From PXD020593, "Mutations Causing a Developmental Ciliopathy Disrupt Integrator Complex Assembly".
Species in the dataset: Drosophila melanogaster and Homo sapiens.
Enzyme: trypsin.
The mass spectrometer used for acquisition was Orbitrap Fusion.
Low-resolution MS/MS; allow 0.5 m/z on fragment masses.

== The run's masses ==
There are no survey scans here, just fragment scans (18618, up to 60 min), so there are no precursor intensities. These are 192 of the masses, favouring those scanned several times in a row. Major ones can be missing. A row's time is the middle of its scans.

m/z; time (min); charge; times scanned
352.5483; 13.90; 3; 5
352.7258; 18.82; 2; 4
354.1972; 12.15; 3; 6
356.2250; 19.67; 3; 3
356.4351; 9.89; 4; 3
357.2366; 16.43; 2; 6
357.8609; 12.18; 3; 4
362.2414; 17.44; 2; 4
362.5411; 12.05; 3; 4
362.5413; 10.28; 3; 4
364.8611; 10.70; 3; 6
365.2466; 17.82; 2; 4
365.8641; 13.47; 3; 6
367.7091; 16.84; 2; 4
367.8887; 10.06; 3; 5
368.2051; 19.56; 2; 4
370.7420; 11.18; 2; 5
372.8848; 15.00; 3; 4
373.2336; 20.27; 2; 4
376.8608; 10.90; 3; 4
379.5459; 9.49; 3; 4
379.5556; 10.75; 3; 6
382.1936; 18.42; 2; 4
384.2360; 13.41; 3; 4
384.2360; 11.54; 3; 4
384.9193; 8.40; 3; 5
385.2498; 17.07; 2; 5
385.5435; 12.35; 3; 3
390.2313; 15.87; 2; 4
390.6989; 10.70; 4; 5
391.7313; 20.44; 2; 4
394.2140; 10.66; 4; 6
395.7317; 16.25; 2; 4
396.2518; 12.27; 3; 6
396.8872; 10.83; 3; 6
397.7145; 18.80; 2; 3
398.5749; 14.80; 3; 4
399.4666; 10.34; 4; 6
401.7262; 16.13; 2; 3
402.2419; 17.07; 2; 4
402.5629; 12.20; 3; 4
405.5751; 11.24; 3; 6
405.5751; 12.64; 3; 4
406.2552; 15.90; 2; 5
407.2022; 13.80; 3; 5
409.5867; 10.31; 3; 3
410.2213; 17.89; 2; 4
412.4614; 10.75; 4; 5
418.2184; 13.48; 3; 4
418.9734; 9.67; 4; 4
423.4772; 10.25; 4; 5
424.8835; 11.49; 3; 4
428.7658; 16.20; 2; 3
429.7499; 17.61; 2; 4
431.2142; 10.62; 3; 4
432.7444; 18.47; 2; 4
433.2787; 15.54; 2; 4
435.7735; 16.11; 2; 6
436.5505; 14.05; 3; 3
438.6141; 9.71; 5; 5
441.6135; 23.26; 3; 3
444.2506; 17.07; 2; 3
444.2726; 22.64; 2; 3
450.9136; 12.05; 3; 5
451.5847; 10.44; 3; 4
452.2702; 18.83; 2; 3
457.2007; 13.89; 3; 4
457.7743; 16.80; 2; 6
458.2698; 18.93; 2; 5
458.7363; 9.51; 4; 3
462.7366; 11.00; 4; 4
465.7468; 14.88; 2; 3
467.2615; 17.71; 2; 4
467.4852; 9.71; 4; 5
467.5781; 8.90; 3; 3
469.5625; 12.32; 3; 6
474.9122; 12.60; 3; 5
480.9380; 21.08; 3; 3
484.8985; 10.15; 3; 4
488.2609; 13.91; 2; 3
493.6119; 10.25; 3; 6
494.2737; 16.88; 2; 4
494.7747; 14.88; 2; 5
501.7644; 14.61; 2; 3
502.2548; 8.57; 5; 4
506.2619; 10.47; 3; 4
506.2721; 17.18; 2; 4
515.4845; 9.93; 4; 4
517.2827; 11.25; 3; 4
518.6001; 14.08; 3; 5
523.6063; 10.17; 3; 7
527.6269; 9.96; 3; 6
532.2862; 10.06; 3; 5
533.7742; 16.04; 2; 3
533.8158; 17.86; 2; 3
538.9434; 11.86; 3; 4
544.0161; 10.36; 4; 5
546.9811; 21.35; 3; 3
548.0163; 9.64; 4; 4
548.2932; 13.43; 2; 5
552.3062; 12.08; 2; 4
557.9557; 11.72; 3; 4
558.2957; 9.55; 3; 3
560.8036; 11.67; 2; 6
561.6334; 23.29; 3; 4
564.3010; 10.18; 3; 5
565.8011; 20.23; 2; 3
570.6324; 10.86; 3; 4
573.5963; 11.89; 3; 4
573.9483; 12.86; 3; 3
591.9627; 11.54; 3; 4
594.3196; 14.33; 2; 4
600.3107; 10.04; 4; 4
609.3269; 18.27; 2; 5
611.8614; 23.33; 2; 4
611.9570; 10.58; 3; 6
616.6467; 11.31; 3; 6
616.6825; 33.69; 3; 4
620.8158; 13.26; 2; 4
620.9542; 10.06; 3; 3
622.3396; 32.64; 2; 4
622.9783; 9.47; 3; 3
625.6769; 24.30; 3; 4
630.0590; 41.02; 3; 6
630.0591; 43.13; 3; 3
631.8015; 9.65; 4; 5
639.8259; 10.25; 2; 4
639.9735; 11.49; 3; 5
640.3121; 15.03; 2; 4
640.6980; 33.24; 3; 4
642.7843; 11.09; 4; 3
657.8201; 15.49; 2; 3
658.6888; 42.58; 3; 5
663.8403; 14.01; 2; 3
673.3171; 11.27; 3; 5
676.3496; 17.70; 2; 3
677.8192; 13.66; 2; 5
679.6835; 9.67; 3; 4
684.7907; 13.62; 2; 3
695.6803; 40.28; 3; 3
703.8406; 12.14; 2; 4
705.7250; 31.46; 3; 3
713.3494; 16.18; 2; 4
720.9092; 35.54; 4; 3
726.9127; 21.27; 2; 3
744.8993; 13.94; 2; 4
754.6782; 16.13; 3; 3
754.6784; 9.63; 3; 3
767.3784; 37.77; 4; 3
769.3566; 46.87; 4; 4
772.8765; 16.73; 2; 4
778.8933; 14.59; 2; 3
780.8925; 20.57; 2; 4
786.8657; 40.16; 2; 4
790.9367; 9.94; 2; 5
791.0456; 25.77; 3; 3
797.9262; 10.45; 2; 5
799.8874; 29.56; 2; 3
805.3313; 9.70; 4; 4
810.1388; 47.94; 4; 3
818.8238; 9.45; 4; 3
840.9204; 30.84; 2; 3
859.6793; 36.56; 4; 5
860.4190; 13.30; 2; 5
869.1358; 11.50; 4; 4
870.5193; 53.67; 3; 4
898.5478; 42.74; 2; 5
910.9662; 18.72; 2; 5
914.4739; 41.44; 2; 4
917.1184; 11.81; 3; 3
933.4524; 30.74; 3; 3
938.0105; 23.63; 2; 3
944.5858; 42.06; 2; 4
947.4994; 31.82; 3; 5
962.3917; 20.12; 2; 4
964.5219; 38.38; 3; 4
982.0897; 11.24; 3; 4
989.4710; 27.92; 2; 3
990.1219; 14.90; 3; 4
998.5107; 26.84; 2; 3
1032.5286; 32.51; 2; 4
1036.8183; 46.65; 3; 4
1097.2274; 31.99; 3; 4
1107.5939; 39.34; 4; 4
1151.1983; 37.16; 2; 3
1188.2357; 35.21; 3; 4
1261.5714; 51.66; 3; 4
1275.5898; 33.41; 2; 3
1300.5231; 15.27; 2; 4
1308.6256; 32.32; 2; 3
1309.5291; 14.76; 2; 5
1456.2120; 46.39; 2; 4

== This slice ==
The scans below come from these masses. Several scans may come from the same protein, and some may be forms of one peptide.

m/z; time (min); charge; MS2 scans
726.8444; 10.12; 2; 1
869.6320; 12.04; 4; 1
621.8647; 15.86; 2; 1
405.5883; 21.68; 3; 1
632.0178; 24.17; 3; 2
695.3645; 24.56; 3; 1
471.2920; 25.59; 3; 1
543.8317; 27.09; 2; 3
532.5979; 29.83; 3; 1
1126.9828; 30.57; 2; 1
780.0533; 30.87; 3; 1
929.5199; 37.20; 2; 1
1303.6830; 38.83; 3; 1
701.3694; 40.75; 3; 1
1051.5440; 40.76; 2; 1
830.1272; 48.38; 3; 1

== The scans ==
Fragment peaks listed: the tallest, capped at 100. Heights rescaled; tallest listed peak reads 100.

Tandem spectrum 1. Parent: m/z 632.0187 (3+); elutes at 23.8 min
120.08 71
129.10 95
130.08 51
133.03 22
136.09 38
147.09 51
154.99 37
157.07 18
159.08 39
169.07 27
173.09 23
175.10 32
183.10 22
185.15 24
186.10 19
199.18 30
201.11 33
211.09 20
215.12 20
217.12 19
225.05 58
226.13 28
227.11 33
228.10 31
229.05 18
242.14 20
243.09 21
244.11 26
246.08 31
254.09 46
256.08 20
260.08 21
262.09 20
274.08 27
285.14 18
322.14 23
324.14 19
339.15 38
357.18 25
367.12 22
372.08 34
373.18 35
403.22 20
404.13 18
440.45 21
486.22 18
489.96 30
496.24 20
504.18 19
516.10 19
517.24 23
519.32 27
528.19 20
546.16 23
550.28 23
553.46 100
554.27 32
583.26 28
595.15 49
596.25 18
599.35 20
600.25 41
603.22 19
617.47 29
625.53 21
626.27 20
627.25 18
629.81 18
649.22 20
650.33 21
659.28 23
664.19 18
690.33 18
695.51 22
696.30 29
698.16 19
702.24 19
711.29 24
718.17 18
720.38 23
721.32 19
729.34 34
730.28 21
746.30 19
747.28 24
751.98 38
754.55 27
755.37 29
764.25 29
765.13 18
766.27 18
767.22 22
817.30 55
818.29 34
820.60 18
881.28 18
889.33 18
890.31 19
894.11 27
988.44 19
Fragment ions: 175.10 -> y_1, 322.14 -> y_2, 550.28 -> y_4, 649.22 -> y_5, 720.38 -> y_6, 817.30 -> y_7, 595.15 -> y_10++, 659.28 -> y_11++, 154.99 -> b_2, 254.09 -> b_3, 367.12 -> b_4, 157.07 -> y_1-H2O, 626.27 -> p-H2O+++, 120.08 -> immonium F, 818.29 -> y_7 iso1
Rank 1: GPVLPIKN(deam)EQPAVVEFR, 85% or GPVLPIKNEQ(deam)PAVVEFR, 10%
The peaks do not settle the modification site.

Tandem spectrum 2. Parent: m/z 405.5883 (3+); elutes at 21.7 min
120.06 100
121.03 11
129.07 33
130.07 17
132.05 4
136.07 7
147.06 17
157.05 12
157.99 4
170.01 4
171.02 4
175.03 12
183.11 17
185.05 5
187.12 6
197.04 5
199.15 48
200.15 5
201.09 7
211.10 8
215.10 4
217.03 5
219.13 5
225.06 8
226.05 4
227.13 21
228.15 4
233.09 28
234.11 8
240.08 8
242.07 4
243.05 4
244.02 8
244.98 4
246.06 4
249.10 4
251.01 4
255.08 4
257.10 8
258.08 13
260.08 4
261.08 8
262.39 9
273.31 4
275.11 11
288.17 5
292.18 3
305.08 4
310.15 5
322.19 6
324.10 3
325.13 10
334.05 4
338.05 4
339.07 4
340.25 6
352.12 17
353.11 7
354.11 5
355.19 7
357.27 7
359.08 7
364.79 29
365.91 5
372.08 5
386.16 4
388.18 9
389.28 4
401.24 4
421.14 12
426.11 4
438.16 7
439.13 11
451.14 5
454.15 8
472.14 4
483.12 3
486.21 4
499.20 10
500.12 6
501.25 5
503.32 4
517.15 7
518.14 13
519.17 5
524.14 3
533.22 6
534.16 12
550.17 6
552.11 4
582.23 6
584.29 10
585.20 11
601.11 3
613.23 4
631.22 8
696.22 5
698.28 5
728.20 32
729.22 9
Fragment ions: 147.06 -> y_1, 275.11 -> y_2, 518.14 -> y_4, 631.22 -> y_5, 211.10 -> y_5+++, 728.20 -> y_6, 364.79 -> y_6++, 227.13 -> b_2, 584.29 -> b_5, 129.07 -> y_1-H2O, 258.08 -> y_2-NH3, 199.15 -> a_2, 120.06 -> immonium F, 519.17 -> y_4 iso1, 729.22 -> y_6 iso1
Rank 1: LILFPINEKK, 99%

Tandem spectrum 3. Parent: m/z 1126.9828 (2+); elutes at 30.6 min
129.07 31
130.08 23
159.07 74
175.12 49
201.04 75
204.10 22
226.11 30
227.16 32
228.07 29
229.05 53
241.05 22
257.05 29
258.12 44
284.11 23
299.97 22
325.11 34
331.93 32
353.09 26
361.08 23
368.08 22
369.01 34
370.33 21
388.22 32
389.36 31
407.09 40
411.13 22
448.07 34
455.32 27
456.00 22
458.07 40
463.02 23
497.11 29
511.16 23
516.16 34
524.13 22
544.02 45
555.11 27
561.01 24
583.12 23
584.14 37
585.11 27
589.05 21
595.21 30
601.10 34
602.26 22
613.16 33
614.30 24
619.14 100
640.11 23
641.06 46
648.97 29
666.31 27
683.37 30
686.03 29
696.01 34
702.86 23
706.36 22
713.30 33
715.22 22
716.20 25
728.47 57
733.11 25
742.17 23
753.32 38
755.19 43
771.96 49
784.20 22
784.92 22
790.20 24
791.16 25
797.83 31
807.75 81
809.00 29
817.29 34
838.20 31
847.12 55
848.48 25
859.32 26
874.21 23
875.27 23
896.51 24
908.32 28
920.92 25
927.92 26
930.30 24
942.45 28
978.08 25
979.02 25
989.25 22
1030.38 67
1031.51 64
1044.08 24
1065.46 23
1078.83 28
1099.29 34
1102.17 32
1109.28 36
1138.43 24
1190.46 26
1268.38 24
Fragment ions: 175.12 -> y_1, 407.09 -> y_3, 619.14 -> y_5, 1109.28 -> y_9, 555.11 -> y_9++, 683.37 -> y_11++, 201.04 -> b_2, 331.93 -> b_3, 561.01 -> b_5, 715.22 -> y_6-H2O, 716.20 -> y_6-NH3, 640.11 -> b_6-H2O, 733.11 -> y_6 or y_12++, 847.12 -> y_7 or y_14++
Rank 1: SLMDNPMVQQMMNNPDTMR, 99%

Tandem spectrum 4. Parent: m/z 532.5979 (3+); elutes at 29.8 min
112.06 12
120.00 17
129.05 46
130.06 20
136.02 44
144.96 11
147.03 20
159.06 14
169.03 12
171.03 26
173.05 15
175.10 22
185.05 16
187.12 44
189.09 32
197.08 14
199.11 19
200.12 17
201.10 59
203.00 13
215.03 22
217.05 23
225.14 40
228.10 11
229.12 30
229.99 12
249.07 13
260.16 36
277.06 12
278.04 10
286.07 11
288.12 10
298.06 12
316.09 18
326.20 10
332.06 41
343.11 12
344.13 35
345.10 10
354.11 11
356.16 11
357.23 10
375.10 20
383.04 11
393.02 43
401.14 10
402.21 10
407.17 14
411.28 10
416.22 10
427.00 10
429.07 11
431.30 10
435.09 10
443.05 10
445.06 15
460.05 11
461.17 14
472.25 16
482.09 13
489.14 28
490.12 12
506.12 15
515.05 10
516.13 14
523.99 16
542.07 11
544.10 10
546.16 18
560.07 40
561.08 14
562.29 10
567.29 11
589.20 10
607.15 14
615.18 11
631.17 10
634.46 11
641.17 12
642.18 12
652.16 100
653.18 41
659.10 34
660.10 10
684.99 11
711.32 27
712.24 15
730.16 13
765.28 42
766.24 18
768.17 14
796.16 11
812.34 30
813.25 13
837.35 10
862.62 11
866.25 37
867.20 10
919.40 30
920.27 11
Fragment ions: 147.03 -> y_1, 260.16 -> y_2, 375.10 -> y_3, 489.14 -> y_4, 652.16 -> y_5, 765.28 -> y_6, 866.25 -> y_7, 217.05 -> b_2, 332.06 -> b_3, 445.06 -> b_4, 560.07 -> b_5, 659.10 -> b_6, 730.16 -> b_7, 416.22 -> b_8++, 129.05 -> y_1-H2O, 542.07 -> b_5-H2O, 641.17 -> b_6-H2O, 189.09 -> a_2, 136.02 -> immonium Y, 490.12 -> y_4 iso1, 561.08 -> b_5 iso1, 653.18 -> y_5 iso1, 660.10 -> b_6 iso1, 766.24 -> y_6 iso1, 867.20 -> y_7 iso1
Rank 1: TDDIDVATLYNDLK, 99%

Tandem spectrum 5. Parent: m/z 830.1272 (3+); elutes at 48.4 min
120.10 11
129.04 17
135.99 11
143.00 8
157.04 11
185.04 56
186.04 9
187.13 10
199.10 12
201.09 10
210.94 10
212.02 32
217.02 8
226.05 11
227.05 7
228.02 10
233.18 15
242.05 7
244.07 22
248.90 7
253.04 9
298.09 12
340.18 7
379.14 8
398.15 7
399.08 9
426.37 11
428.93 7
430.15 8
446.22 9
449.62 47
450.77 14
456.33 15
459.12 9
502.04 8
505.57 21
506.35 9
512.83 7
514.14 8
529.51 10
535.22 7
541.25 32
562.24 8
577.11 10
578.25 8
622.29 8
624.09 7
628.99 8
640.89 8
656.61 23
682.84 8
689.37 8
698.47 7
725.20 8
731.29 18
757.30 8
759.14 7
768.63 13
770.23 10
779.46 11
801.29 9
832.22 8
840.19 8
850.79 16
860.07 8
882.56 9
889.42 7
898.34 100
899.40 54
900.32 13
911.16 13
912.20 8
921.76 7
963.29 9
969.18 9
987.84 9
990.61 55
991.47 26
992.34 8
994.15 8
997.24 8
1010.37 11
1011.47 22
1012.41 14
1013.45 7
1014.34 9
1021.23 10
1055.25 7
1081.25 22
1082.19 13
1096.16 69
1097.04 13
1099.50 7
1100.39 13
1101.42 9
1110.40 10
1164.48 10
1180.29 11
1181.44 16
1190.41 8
Fragment ions: 502.04 -> y_4, 801.29 -> y_7, 449.62 -> y_8++, 1011.47 -> y_9, 1110.40 -> y_10, 1181.44 -> y_11, 640.89 -> y_12++, 990.61 -> y_19++, 1096.16 -> y_21++, 185.04 -> b_2, 298.09 -> b_3, 889.42 -> y_17-H2O++, 1190.41 -> b_12-H2O, 157.04 -> a_2, 898.34 -> y_8 or y_17++, 1012.41 -> y_9 iso1
Rank 1: ALIPNPSAEEDAVAVIPLADNLKK, 90%

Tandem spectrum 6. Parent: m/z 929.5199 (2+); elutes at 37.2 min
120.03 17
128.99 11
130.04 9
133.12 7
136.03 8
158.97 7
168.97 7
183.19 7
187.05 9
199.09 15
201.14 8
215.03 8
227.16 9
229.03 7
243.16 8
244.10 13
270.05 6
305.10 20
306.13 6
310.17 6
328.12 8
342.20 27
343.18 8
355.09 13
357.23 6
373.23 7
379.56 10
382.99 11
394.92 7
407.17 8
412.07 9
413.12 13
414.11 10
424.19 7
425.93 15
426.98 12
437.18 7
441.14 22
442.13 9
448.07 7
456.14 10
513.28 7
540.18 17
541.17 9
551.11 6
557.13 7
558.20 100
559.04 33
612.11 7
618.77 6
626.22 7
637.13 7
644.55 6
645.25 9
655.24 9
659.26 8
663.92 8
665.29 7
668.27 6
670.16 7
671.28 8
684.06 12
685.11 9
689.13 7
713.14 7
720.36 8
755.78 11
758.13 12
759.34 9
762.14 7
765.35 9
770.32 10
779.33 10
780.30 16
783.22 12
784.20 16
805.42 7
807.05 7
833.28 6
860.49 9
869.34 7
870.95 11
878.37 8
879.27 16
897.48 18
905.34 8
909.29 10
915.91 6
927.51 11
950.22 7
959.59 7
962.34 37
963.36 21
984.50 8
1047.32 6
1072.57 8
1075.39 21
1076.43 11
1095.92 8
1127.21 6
Fragment ions: 305.10 -> y_3, 558.20 -> y_6, 671.28 -> y_7, 905.34 -> y_9, 962.34 -> y_10, 1075.39 -> y_11, 227.16 -> b_2, 342.20 -> b_3, 441.14 -> b_4, 540.18 -> b_5, 783.22 -> b_7, 128.99 -> y_1-H2O, 187.05 -> y_2-NH3, 637.13 -> b_6-NH3, 765.35 -> b_7-H2O, 878.37 -> b_8-H2O, 879.27 -> b_8-NH3, 199.09 -> a_2, 413.12 -> a_4, 626.22 -> a_6, 120.03 -> immonium F, 442.13 -> b_4 iso1, 559.04 -> y_6 iso1, 963.36 -> y_10 iso1, 1076.43 -> y_11 iso1
Rank 1: LLDVVNEIGSFIPGVTGK, 99%

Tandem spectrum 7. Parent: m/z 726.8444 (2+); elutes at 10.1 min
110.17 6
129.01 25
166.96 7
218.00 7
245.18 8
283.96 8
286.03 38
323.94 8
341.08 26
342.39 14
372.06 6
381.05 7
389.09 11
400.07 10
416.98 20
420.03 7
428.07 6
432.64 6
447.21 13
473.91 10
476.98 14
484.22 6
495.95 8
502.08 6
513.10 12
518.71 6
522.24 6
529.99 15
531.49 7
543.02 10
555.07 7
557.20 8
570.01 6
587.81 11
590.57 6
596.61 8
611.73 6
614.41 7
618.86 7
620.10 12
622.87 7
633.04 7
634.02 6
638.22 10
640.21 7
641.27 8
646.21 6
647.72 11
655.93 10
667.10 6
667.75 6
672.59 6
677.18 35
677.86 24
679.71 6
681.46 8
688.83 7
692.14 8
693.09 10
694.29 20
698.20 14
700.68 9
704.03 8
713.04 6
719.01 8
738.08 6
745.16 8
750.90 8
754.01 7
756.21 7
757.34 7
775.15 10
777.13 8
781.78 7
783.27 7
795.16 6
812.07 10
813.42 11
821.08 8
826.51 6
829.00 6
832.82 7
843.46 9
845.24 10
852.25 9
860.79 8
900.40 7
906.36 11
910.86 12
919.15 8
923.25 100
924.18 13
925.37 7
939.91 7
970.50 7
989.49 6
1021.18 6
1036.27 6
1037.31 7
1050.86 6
Fragment ions: 283.96 -> y_2, 447.21 -> y_3, 923.25 -> y_7, 1036.27 -> y_8, 698.20 -> y_11++, 286.03 -> b_3, 416.98 -> b_4, 529.99 -> b_5, 129.01 -> y_1-H2O, 694.29 -> y_5-H2O, 906.36 -> y_7-NH3, 400.07 -> b_4-NH3, 513.10 -> b_5-NH3, 852.25 -> b_8-NH3, 389.09 -> a_4, 502.08 -> a_5, 924.18 -> y_7 iso1
Rank 1: GNNMIPNQHYHK, 99%

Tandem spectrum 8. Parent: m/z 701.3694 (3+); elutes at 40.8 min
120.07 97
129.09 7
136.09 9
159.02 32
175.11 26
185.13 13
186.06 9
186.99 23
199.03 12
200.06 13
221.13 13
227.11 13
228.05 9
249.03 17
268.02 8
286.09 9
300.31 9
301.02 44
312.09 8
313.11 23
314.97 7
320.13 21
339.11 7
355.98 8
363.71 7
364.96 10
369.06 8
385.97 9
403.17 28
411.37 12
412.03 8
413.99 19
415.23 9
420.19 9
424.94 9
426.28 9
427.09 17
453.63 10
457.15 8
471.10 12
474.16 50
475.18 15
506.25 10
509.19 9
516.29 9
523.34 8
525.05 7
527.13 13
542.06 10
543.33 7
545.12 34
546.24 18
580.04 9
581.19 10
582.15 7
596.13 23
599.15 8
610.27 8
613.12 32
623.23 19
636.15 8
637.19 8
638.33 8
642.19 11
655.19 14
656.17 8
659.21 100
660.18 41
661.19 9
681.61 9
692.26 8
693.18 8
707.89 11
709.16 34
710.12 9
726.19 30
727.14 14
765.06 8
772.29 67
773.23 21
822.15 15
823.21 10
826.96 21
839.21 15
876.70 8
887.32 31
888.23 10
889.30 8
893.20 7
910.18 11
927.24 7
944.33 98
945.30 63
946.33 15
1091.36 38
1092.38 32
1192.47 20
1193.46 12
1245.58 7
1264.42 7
Fragment ions: 175.11 -> y_1, 403.17 -> y_3, 474.16 -> y_4, 545.12 -> y_5, 659.21 -> y_6, 772.29 -> y_7, 887.32 -> y_8, 944.33 -> y_9, 1091.36 -> y_10, 1192.47 -> y_11, 186.99 -> b_2, 301.02 -> b_3, 413.99 -> b_4, 542.06 -> b_5, 613.12 -> b_6, 726.19 -> b_7, 506.25 -> b_10++, 457.15 -> y_4-NH3, 527.13 -> y_5-H2O, 642.19 -> y_6-NH3, 927.24 -> y_9-NH3, 1245.58 -> y_12-H2O, 525.05 -> b_5-NH3, 596.13 -> b_6-NH3, 599.15 -> b_12-H2O++, 159.02 -> a_2, 120.07 -> immonium F, 475.18 -> y_4 iso1, 660.18 -> y_6 iso1, 727.14 -> b_7 iso1, 773.23 -> y_7 iso1, 888.23 -> y_8 iso1, 945.30 -> y_9 iso1, 1092.38 -> y_10 iso1, 1193.46 -> y_11 iso1
Rank 1: DANLQALIATFGDINAAVER, 99%

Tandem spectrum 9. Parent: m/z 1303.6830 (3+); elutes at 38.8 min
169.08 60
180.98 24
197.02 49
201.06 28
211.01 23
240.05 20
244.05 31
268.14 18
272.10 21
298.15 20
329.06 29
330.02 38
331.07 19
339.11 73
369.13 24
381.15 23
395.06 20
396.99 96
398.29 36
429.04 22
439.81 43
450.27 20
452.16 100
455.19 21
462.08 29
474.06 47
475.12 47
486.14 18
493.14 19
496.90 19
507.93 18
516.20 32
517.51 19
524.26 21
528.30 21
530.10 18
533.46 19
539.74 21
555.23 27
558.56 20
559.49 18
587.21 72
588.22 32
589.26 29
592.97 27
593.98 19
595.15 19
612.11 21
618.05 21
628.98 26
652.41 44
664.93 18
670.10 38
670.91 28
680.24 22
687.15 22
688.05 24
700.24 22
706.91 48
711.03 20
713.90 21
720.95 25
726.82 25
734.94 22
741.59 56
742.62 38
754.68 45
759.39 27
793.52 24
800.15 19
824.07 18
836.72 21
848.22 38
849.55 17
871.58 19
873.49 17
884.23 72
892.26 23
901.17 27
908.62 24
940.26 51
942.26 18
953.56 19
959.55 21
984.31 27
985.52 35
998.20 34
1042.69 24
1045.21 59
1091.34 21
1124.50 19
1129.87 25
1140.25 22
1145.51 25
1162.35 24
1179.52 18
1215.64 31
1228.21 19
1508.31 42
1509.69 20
Fragment ions: 474.06 -> y_4, 587.21 -> y_5, 700.24 -> y_6, 884.23 -> y_8, 998.20 -> y_9, 1508.31 -> y_13, 754.68 -> y_13++, 1045.21 -> y_18++, 1129.87 -> y_20++, 211.01 -> b_2, 298.15 -> b_3, 628.98 -> b_6, 984.31 -> b_9, 588.22 -> y_5 iso1
Rank 1: IPSLMSLELSTPAAAAPVAEPIQLPSYYNPSIINANR, 90%

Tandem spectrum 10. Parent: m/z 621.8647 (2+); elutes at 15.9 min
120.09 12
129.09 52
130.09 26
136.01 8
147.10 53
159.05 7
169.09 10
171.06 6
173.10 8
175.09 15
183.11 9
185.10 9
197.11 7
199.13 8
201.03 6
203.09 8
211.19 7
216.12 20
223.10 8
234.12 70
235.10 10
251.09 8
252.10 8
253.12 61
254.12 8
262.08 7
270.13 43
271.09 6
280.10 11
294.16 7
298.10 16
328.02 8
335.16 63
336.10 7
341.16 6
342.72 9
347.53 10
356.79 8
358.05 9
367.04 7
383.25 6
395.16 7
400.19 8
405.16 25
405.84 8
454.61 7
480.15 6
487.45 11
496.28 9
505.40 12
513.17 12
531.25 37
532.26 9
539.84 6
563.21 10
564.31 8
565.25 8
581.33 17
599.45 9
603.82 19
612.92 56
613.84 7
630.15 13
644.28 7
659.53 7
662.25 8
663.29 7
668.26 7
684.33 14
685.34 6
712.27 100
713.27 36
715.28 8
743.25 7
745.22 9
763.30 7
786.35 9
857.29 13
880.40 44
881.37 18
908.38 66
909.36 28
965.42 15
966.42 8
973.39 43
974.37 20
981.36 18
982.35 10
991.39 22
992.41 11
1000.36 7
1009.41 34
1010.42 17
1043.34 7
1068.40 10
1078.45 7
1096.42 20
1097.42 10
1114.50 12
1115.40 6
Fragment ions: 147.10 -> y_1, 234.12 -> y_2, 335.16 -> y_3, 531.25 -> y_5, 662.25 -> y_6, 763.30 -> y_7, 973.39 -> y_9, 487.45 -> y_9++, 565.25 -> y_10++, 270.13 -> b_2, 367.04 -> b_3, 480.15 -> b_4, 581.33 -> b_5, 712.27 -> b_6, 908.38 -> b_8, 1009.41 -> b_9, 505.40 -> b_9++, 1096.42 -> b_10, 129.09 -> y_1-H2O, 216.12 -> y_2-H2O, 644.28 -> y_6-H2O, 252.10 -> b_2-H2O, 253.12 -> b_2-NH3, 563.21 -> b_5-H2O, 1078.45 -> b_10-H2O, 684.33 -> a_6, 612.92 -> p-H2O++, 532.26 -> y_5 iso1, 713.27 -> b_6 iso1, 909.36 -> b_8 iso1, 974.37 -> y_9 iso1, 1010.42 -> b_9 iso1, 1097.42 -> b_10 iso1
Rank 1: IRPLTMPVTSK, 99%

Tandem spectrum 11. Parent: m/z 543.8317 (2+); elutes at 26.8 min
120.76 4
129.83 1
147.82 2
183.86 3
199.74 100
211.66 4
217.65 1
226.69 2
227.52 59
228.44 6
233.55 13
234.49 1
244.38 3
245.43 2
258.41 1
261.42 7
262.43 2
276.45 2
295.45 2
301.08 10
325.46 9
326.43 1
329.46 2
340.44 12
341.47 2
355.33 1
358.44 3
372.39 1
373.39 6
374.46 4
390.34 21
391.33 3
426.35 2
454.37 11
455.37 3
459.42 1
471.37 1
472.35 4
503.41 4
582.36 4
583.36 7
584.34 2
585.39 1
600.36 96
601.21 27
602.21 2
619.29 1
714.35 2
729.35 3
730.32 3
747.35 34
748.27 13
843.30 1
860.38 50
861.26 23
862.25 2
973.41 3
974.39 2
Compared with scan 2, the neutral mass is about 128.09 Da lighter. Recurring here: scan 2's b_2. Shifted by that mass, divided by the ion's charge: that scan's y_4 to 390.34 (y_3 here), y_5 to 503.41 (y_4 here), y_6 to 600.36 (y_5 here), y_6++ to 301.08 (y_5++ here).
Fragment ions: 390.34 -> y_3, 503.41 -> y_4, 600.36 -> y_5, 301.08 -> y_5++, 747.35 -> y_6, 860.38 -> y_7, 227.52 -> b_2, 340.44 -> b_3, 373.39 -> y_3-NH3, 582.36 -> y_5-H2O, 583.36 -> y_5-NH3, 391.33 -> y_3 iso1, 584.34 -> y_5-NH3 iso1, 601.21 -> y_5 iso1, 748.27 -> y_6 iso1, 861.26 -> y_7 iso1
Rank 1: LILFPINEK, 99%

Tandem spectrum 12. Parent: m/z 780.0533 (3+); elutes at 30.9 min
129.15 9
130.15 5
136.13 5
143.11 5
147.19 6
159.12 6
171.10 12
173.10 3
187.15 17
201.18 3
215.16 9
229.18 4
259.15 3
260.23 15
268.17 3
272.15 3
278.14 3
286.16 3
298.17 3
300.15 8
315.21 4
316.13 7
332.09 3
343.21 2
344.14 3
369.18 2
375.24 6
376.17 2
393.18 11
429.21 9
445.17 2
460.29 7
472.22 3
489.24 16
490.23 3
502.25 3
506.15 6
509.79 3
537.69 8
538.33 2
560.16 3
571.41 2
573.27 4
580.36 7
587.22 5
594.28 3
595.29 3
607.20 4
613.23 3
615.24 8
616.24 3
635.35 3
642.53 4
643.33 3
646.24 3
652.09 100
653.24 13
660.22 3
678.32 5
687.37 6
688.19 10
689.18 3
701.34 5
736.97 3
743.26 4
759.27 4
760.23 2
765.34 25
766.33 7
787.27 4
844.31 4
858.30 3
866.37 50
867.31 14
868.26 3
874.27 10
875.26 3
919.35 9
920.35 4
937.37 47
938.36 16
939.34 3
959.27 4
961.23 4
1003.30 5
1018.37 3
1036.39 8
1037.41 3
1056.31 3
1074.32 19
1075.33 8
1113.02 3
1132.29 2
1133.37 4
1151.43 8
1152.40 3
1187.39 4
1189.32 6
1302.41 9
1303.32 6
Against scan 4, this peptide measures about 742.37 Da heavier. Recurring here: that scan's y_2, y_3, y_4, y_6 and y_7. Moved by the same mass: that scan's b_2 to 959.27 (b_8 here), b_3 to 1074.32 (b_9 here), b_4 to 1187.39 (b_10 here), b_5 to 1302.41 (b_11 here).
Fragment ions: 260.23 -> y_2, 375.24 -> y_3, 489.24 -> y_4, 765.34 -> y_6, 866.37 -> y_7, 937.37 -> y_8, 1036.39 -> y_9, 1151.43 -> y_10, 1113.02 -> y_19++, 171.10 -> b_2, 300.15 -> b_3, 429.21 -> b_4, 215.16 -> b_4++, 615.24 -> b_5, 743.26 -> b_6, 844.31 -> b_7, 959.27 -> b_8, 1074.32 -> b_9, 537.69 -> b_9++, 1187.39 -> b_10, 594.28 -> b_10++, 1302.41 -> b_11, 701.34 -> b_12++, 129.15 -> y_1-H2O, 919.35 -> y_8-H2O, 143.11 -> a_2, 272.15 -> a_3, 652.09 -> y_5 or b_11++, 136.13 -> immonium Y, 159.12 -> immonium W, 490.23 -> y_4 iso1, 616.24 -> b_5 iso1, 766.33 -> y_6 iso1, 867.31 -> y_7 iso1, 938.36 -> y_8 iso1, 1037.41 -> y_9 iso1, 1075.33 -> b_9 iso1, 1152.40 -> y_10 iso1, 1303.32 -> b_11 iso1
Rank 1: LGEEWKTDDIDVATLYNDLK, 99%

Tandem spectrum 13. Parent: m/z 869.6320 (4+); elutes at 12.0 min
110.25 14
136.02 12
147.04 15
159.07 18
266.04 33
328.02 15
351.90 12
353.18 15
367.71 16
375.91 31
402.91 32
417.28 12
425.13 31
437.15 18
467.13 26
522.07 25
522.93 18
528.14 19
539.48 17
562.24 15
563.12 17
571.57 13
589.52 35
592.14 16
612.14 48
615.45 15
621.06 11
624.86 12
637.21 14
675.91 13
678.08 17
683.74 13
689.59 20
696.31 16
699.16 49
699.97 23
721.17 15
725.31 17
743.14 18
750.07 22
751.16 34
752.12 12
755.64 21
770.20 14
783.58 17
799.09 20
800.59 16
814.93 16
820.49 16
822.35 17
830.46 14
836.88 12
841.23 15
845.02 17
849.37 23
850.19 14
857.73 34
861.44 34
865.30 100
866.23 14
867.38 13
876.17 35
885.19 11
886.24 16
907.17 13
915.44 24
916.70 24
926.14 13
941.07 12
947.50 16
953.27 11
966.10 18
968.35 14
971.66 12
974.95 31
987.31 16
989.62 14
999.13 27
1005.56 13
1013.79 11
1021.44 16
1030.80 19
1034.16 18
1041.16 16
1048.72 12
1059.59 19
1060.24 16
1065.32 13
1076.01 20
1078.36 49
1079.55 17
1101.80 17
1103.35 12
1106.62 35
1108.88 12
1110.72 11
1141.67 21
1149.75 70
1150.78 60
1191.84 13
Fragment ions: no ion series assigned
Rank 1: no reliable match

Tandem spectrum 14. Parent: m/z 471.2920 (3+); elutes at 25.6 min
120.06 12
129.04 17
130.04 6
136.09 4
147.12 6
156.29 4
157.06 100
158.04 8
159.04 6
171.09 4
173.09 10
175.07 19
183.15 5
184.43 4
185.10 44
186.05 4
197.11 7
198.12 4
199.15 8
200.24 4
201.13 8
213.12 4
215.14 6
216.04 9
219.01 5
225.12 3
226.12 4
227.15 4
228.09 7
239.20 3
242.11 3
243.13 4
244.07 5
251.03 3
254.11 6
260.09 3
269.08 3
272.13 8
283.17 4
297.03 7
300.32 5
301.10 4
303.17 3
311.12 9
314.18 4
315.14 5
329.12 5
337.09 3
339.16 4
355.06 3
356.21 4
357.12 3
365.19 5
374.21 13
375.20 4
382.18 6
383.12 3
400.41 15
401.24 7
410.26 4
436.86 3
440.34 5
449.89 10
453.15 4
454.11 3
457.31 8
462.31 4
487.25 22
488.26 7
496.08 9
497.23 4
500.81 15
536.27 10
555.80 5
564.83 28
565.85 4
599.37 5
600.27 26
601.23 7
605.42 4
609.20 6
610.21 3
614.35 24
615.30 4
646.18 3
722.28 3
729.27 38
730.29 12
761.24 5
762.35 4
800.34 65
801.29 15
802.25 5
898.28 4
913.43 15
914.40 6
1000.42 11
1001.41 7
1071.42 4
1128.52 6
Fragment ions: 175.07 -> y_1, 303.17 -> y_2, 374.21 -> y_3, 487.25 -> y_4, 600.27 -> y_5, 729.27 -> y_6, 800.34 -> y_7, 400.41 -> y_7++, 913.43 -> y_8, 457.31 -> y_8++, 1000.42 -> y_9, 500.81 -> y_9++, 1071.42 -> y_10, 536.27 -> y_10++, 1128.52 -> y_11, 564.83 -> y_11++, 614.35 -> y_12++, 185.10 -> b_2, 157.06 -> a_2 or y_1-H2O, 375.20 -> y_3 iso1, 488.26 -> y_4 iso1, 601.23 -> y_5 iso1, 730.29 -> y_6 iso1, 801.29 -> y_7 iso1, 914.40 -> y_8 iso1, 1001.41 -> y_9 iso1
Rank 1: AIVGASLAEILAKR, 99%

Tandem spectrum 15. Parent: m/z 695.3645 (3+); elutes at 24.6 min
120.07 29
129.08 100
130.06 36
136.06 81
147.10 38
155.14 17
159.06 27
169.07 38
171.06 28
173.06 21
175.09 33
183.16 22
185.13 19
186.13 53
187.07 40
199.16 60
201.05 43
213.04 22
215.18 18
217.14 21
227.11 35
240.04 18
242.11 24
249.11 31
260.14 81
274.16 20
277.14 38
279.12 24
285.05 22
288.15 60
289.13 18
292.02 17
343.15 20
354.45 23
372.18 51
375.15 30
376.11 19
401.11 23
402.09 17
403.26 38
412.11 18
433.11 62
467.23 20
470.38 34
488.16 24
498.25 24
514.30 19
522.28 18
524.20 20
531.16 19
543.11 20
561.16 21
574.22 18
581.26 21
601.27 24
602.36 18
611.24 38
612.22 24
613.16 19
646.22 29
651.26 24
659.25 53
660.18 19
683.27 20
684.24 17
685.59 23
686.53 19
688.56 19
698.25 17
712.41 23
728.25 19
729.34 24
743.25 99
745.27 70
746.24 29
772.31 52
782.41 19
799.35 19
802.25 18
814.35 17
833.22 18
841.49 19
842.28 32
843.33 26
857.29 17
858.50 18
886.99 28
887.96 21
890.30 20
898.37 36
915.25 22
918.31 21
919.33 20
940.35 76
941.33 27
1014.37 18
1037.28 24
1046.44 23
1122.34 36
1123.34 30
Fragment ions: 175.09 -> y_1, 274.16 -> y_2, 531.16 -> y_4, 659.25 -> y_5, 772.31 -> y_6, 940.35 -> y_8, 227.11 -> b_2, 401.11 -> b_4, 488.16 -> b_5, 698.25 -> b_7, 199.16 -> a_2, 842.28 -> y_15++ or b_16++, 660.18 -> y_5 iso1, 941.33 -> y_8 iso1
Rank 1: LLSSSPLMSNNPALQEQVR, 99%

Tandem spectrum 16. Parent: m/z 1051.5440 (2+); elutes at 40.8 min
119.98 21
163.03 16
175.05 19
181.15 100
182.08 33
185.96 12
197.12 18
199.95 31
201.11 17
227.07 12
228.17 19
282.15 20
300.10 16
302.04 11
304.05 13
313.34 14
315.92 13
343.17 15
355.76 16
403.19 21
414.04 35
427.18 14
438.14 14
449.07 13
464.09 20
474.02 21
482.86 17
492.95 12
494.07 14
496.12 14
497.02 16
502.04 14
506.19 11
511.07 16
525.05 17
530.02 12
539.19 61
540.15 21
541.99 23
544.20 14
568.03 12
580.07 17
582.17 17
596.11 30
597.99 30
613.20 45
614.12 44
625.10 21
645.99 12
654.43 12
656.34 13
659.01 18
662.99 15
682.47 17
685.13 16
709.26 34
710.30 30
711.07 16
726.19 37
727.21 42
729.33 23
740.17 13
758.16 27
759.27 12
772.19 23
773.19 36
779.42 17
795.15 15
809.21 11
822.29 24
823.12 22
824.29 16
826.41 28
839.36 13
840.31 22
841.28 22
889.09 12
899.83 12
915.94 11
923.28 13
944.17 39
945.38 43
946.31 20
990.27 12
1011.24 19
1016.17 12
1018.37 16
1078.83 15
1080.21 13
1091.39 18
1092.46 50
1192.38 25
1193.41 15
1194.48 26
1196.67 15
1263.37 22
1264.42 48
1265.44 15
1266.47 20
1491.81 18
Same neutral mass as scan 8, at another charge and at about the same time. The peaks in common include scan 8's b_7, y_1, y_4, y_6, y_7, y_9, y_10 and y_11.
Fragment ions: 175.05 -> y_1, 304.05 -> y_2, 474.02 -> y_4, 659.01 -> y_6, 772.19 -> y_7, 944.17 -> y_9, 1091.39 -> y_10, 1192.38 -> y_11, 1263.37 -> y_12, 414.04 -> b_4, 541.99 -> b_5, 613.20 -> b_6, 726.19 -> b_7, 839.36 -> b_8, 525.05 -> b_5-NH3, 596.11 -> b_6-NH3, 709.26 -> b_7-NH3, 822.29 -> b_8-NH3, 119.98 -> immonium F, 1193.41 -> y_11 iso1
Rank 1: DANLQALIATFGDINAAVER, 98%

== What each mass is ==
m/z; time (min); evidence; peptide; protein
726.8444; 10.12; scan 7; GNNMIPNQHYHK; RpL13
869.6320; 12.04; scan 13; not assigned; -
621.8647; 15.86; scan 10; IRPLTMPVTSK; blanks
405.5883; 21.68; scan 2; LILFPINEKK; RpL13
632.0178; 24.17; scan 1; GPVLPIKN(deam)EQPAVVEFR (site uncertain); RpL13
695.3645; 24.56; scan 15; LLSSSPLMSNNPALQEQVR; Ubqn
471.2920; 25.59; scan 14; AIVGASLAEILAKR; RpL24
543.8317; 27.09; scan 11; LILFPINEK; RpL13
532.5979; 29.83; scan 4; TDDIDVATLYNDLK; blanks
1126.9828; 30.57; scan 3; SLMDNPMVQQMMNNPDTMR; Ubqn
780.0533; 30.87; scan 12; LGEEWKTDDIDVATLYNDLK; blanks
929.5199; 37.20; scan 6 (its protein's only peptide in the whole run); LLDVVNEIGSFIPGVTGK; Ccm3 (rests on one peptide)
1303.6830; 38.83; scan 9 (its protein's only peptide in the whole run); IPSLMSLELSTPAAAAPVAEPIQLPSYYNPSIINANR; RH70372p (Q8MQL9) (rests on one peptide)
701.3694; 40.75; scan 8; DANLQALIATFGDINAAVER; Ubqn
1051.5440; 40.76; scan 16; DANLQALIATFGDINAAVER; Ubqn
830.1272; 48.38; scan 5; ALIPNPSAEEDAVAVIPLADNLKK; blanks

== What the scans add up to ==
- Scans 1, 2, 7 and 11: 4 peptides of Large ribosomal subunit protein eL13 (RpL13, P41126). These scans cover residues 4-15, 123-132 and 151-167 of its 218 residues.
- Scans 3, 8, 15 and 16: 3 peptides of Ubiquilin-like protein (Ubqn, Q9VWD9). These scans cover residues 141-159, 352-370 and 518-537 of its 547 residues.
- Scans 4, 5, 10 and 12: 4 peptides of SD13619p (blanks, Q8MRY4). These scans cover residues 22-45, 100-110 and 205-224 of its 314 residues.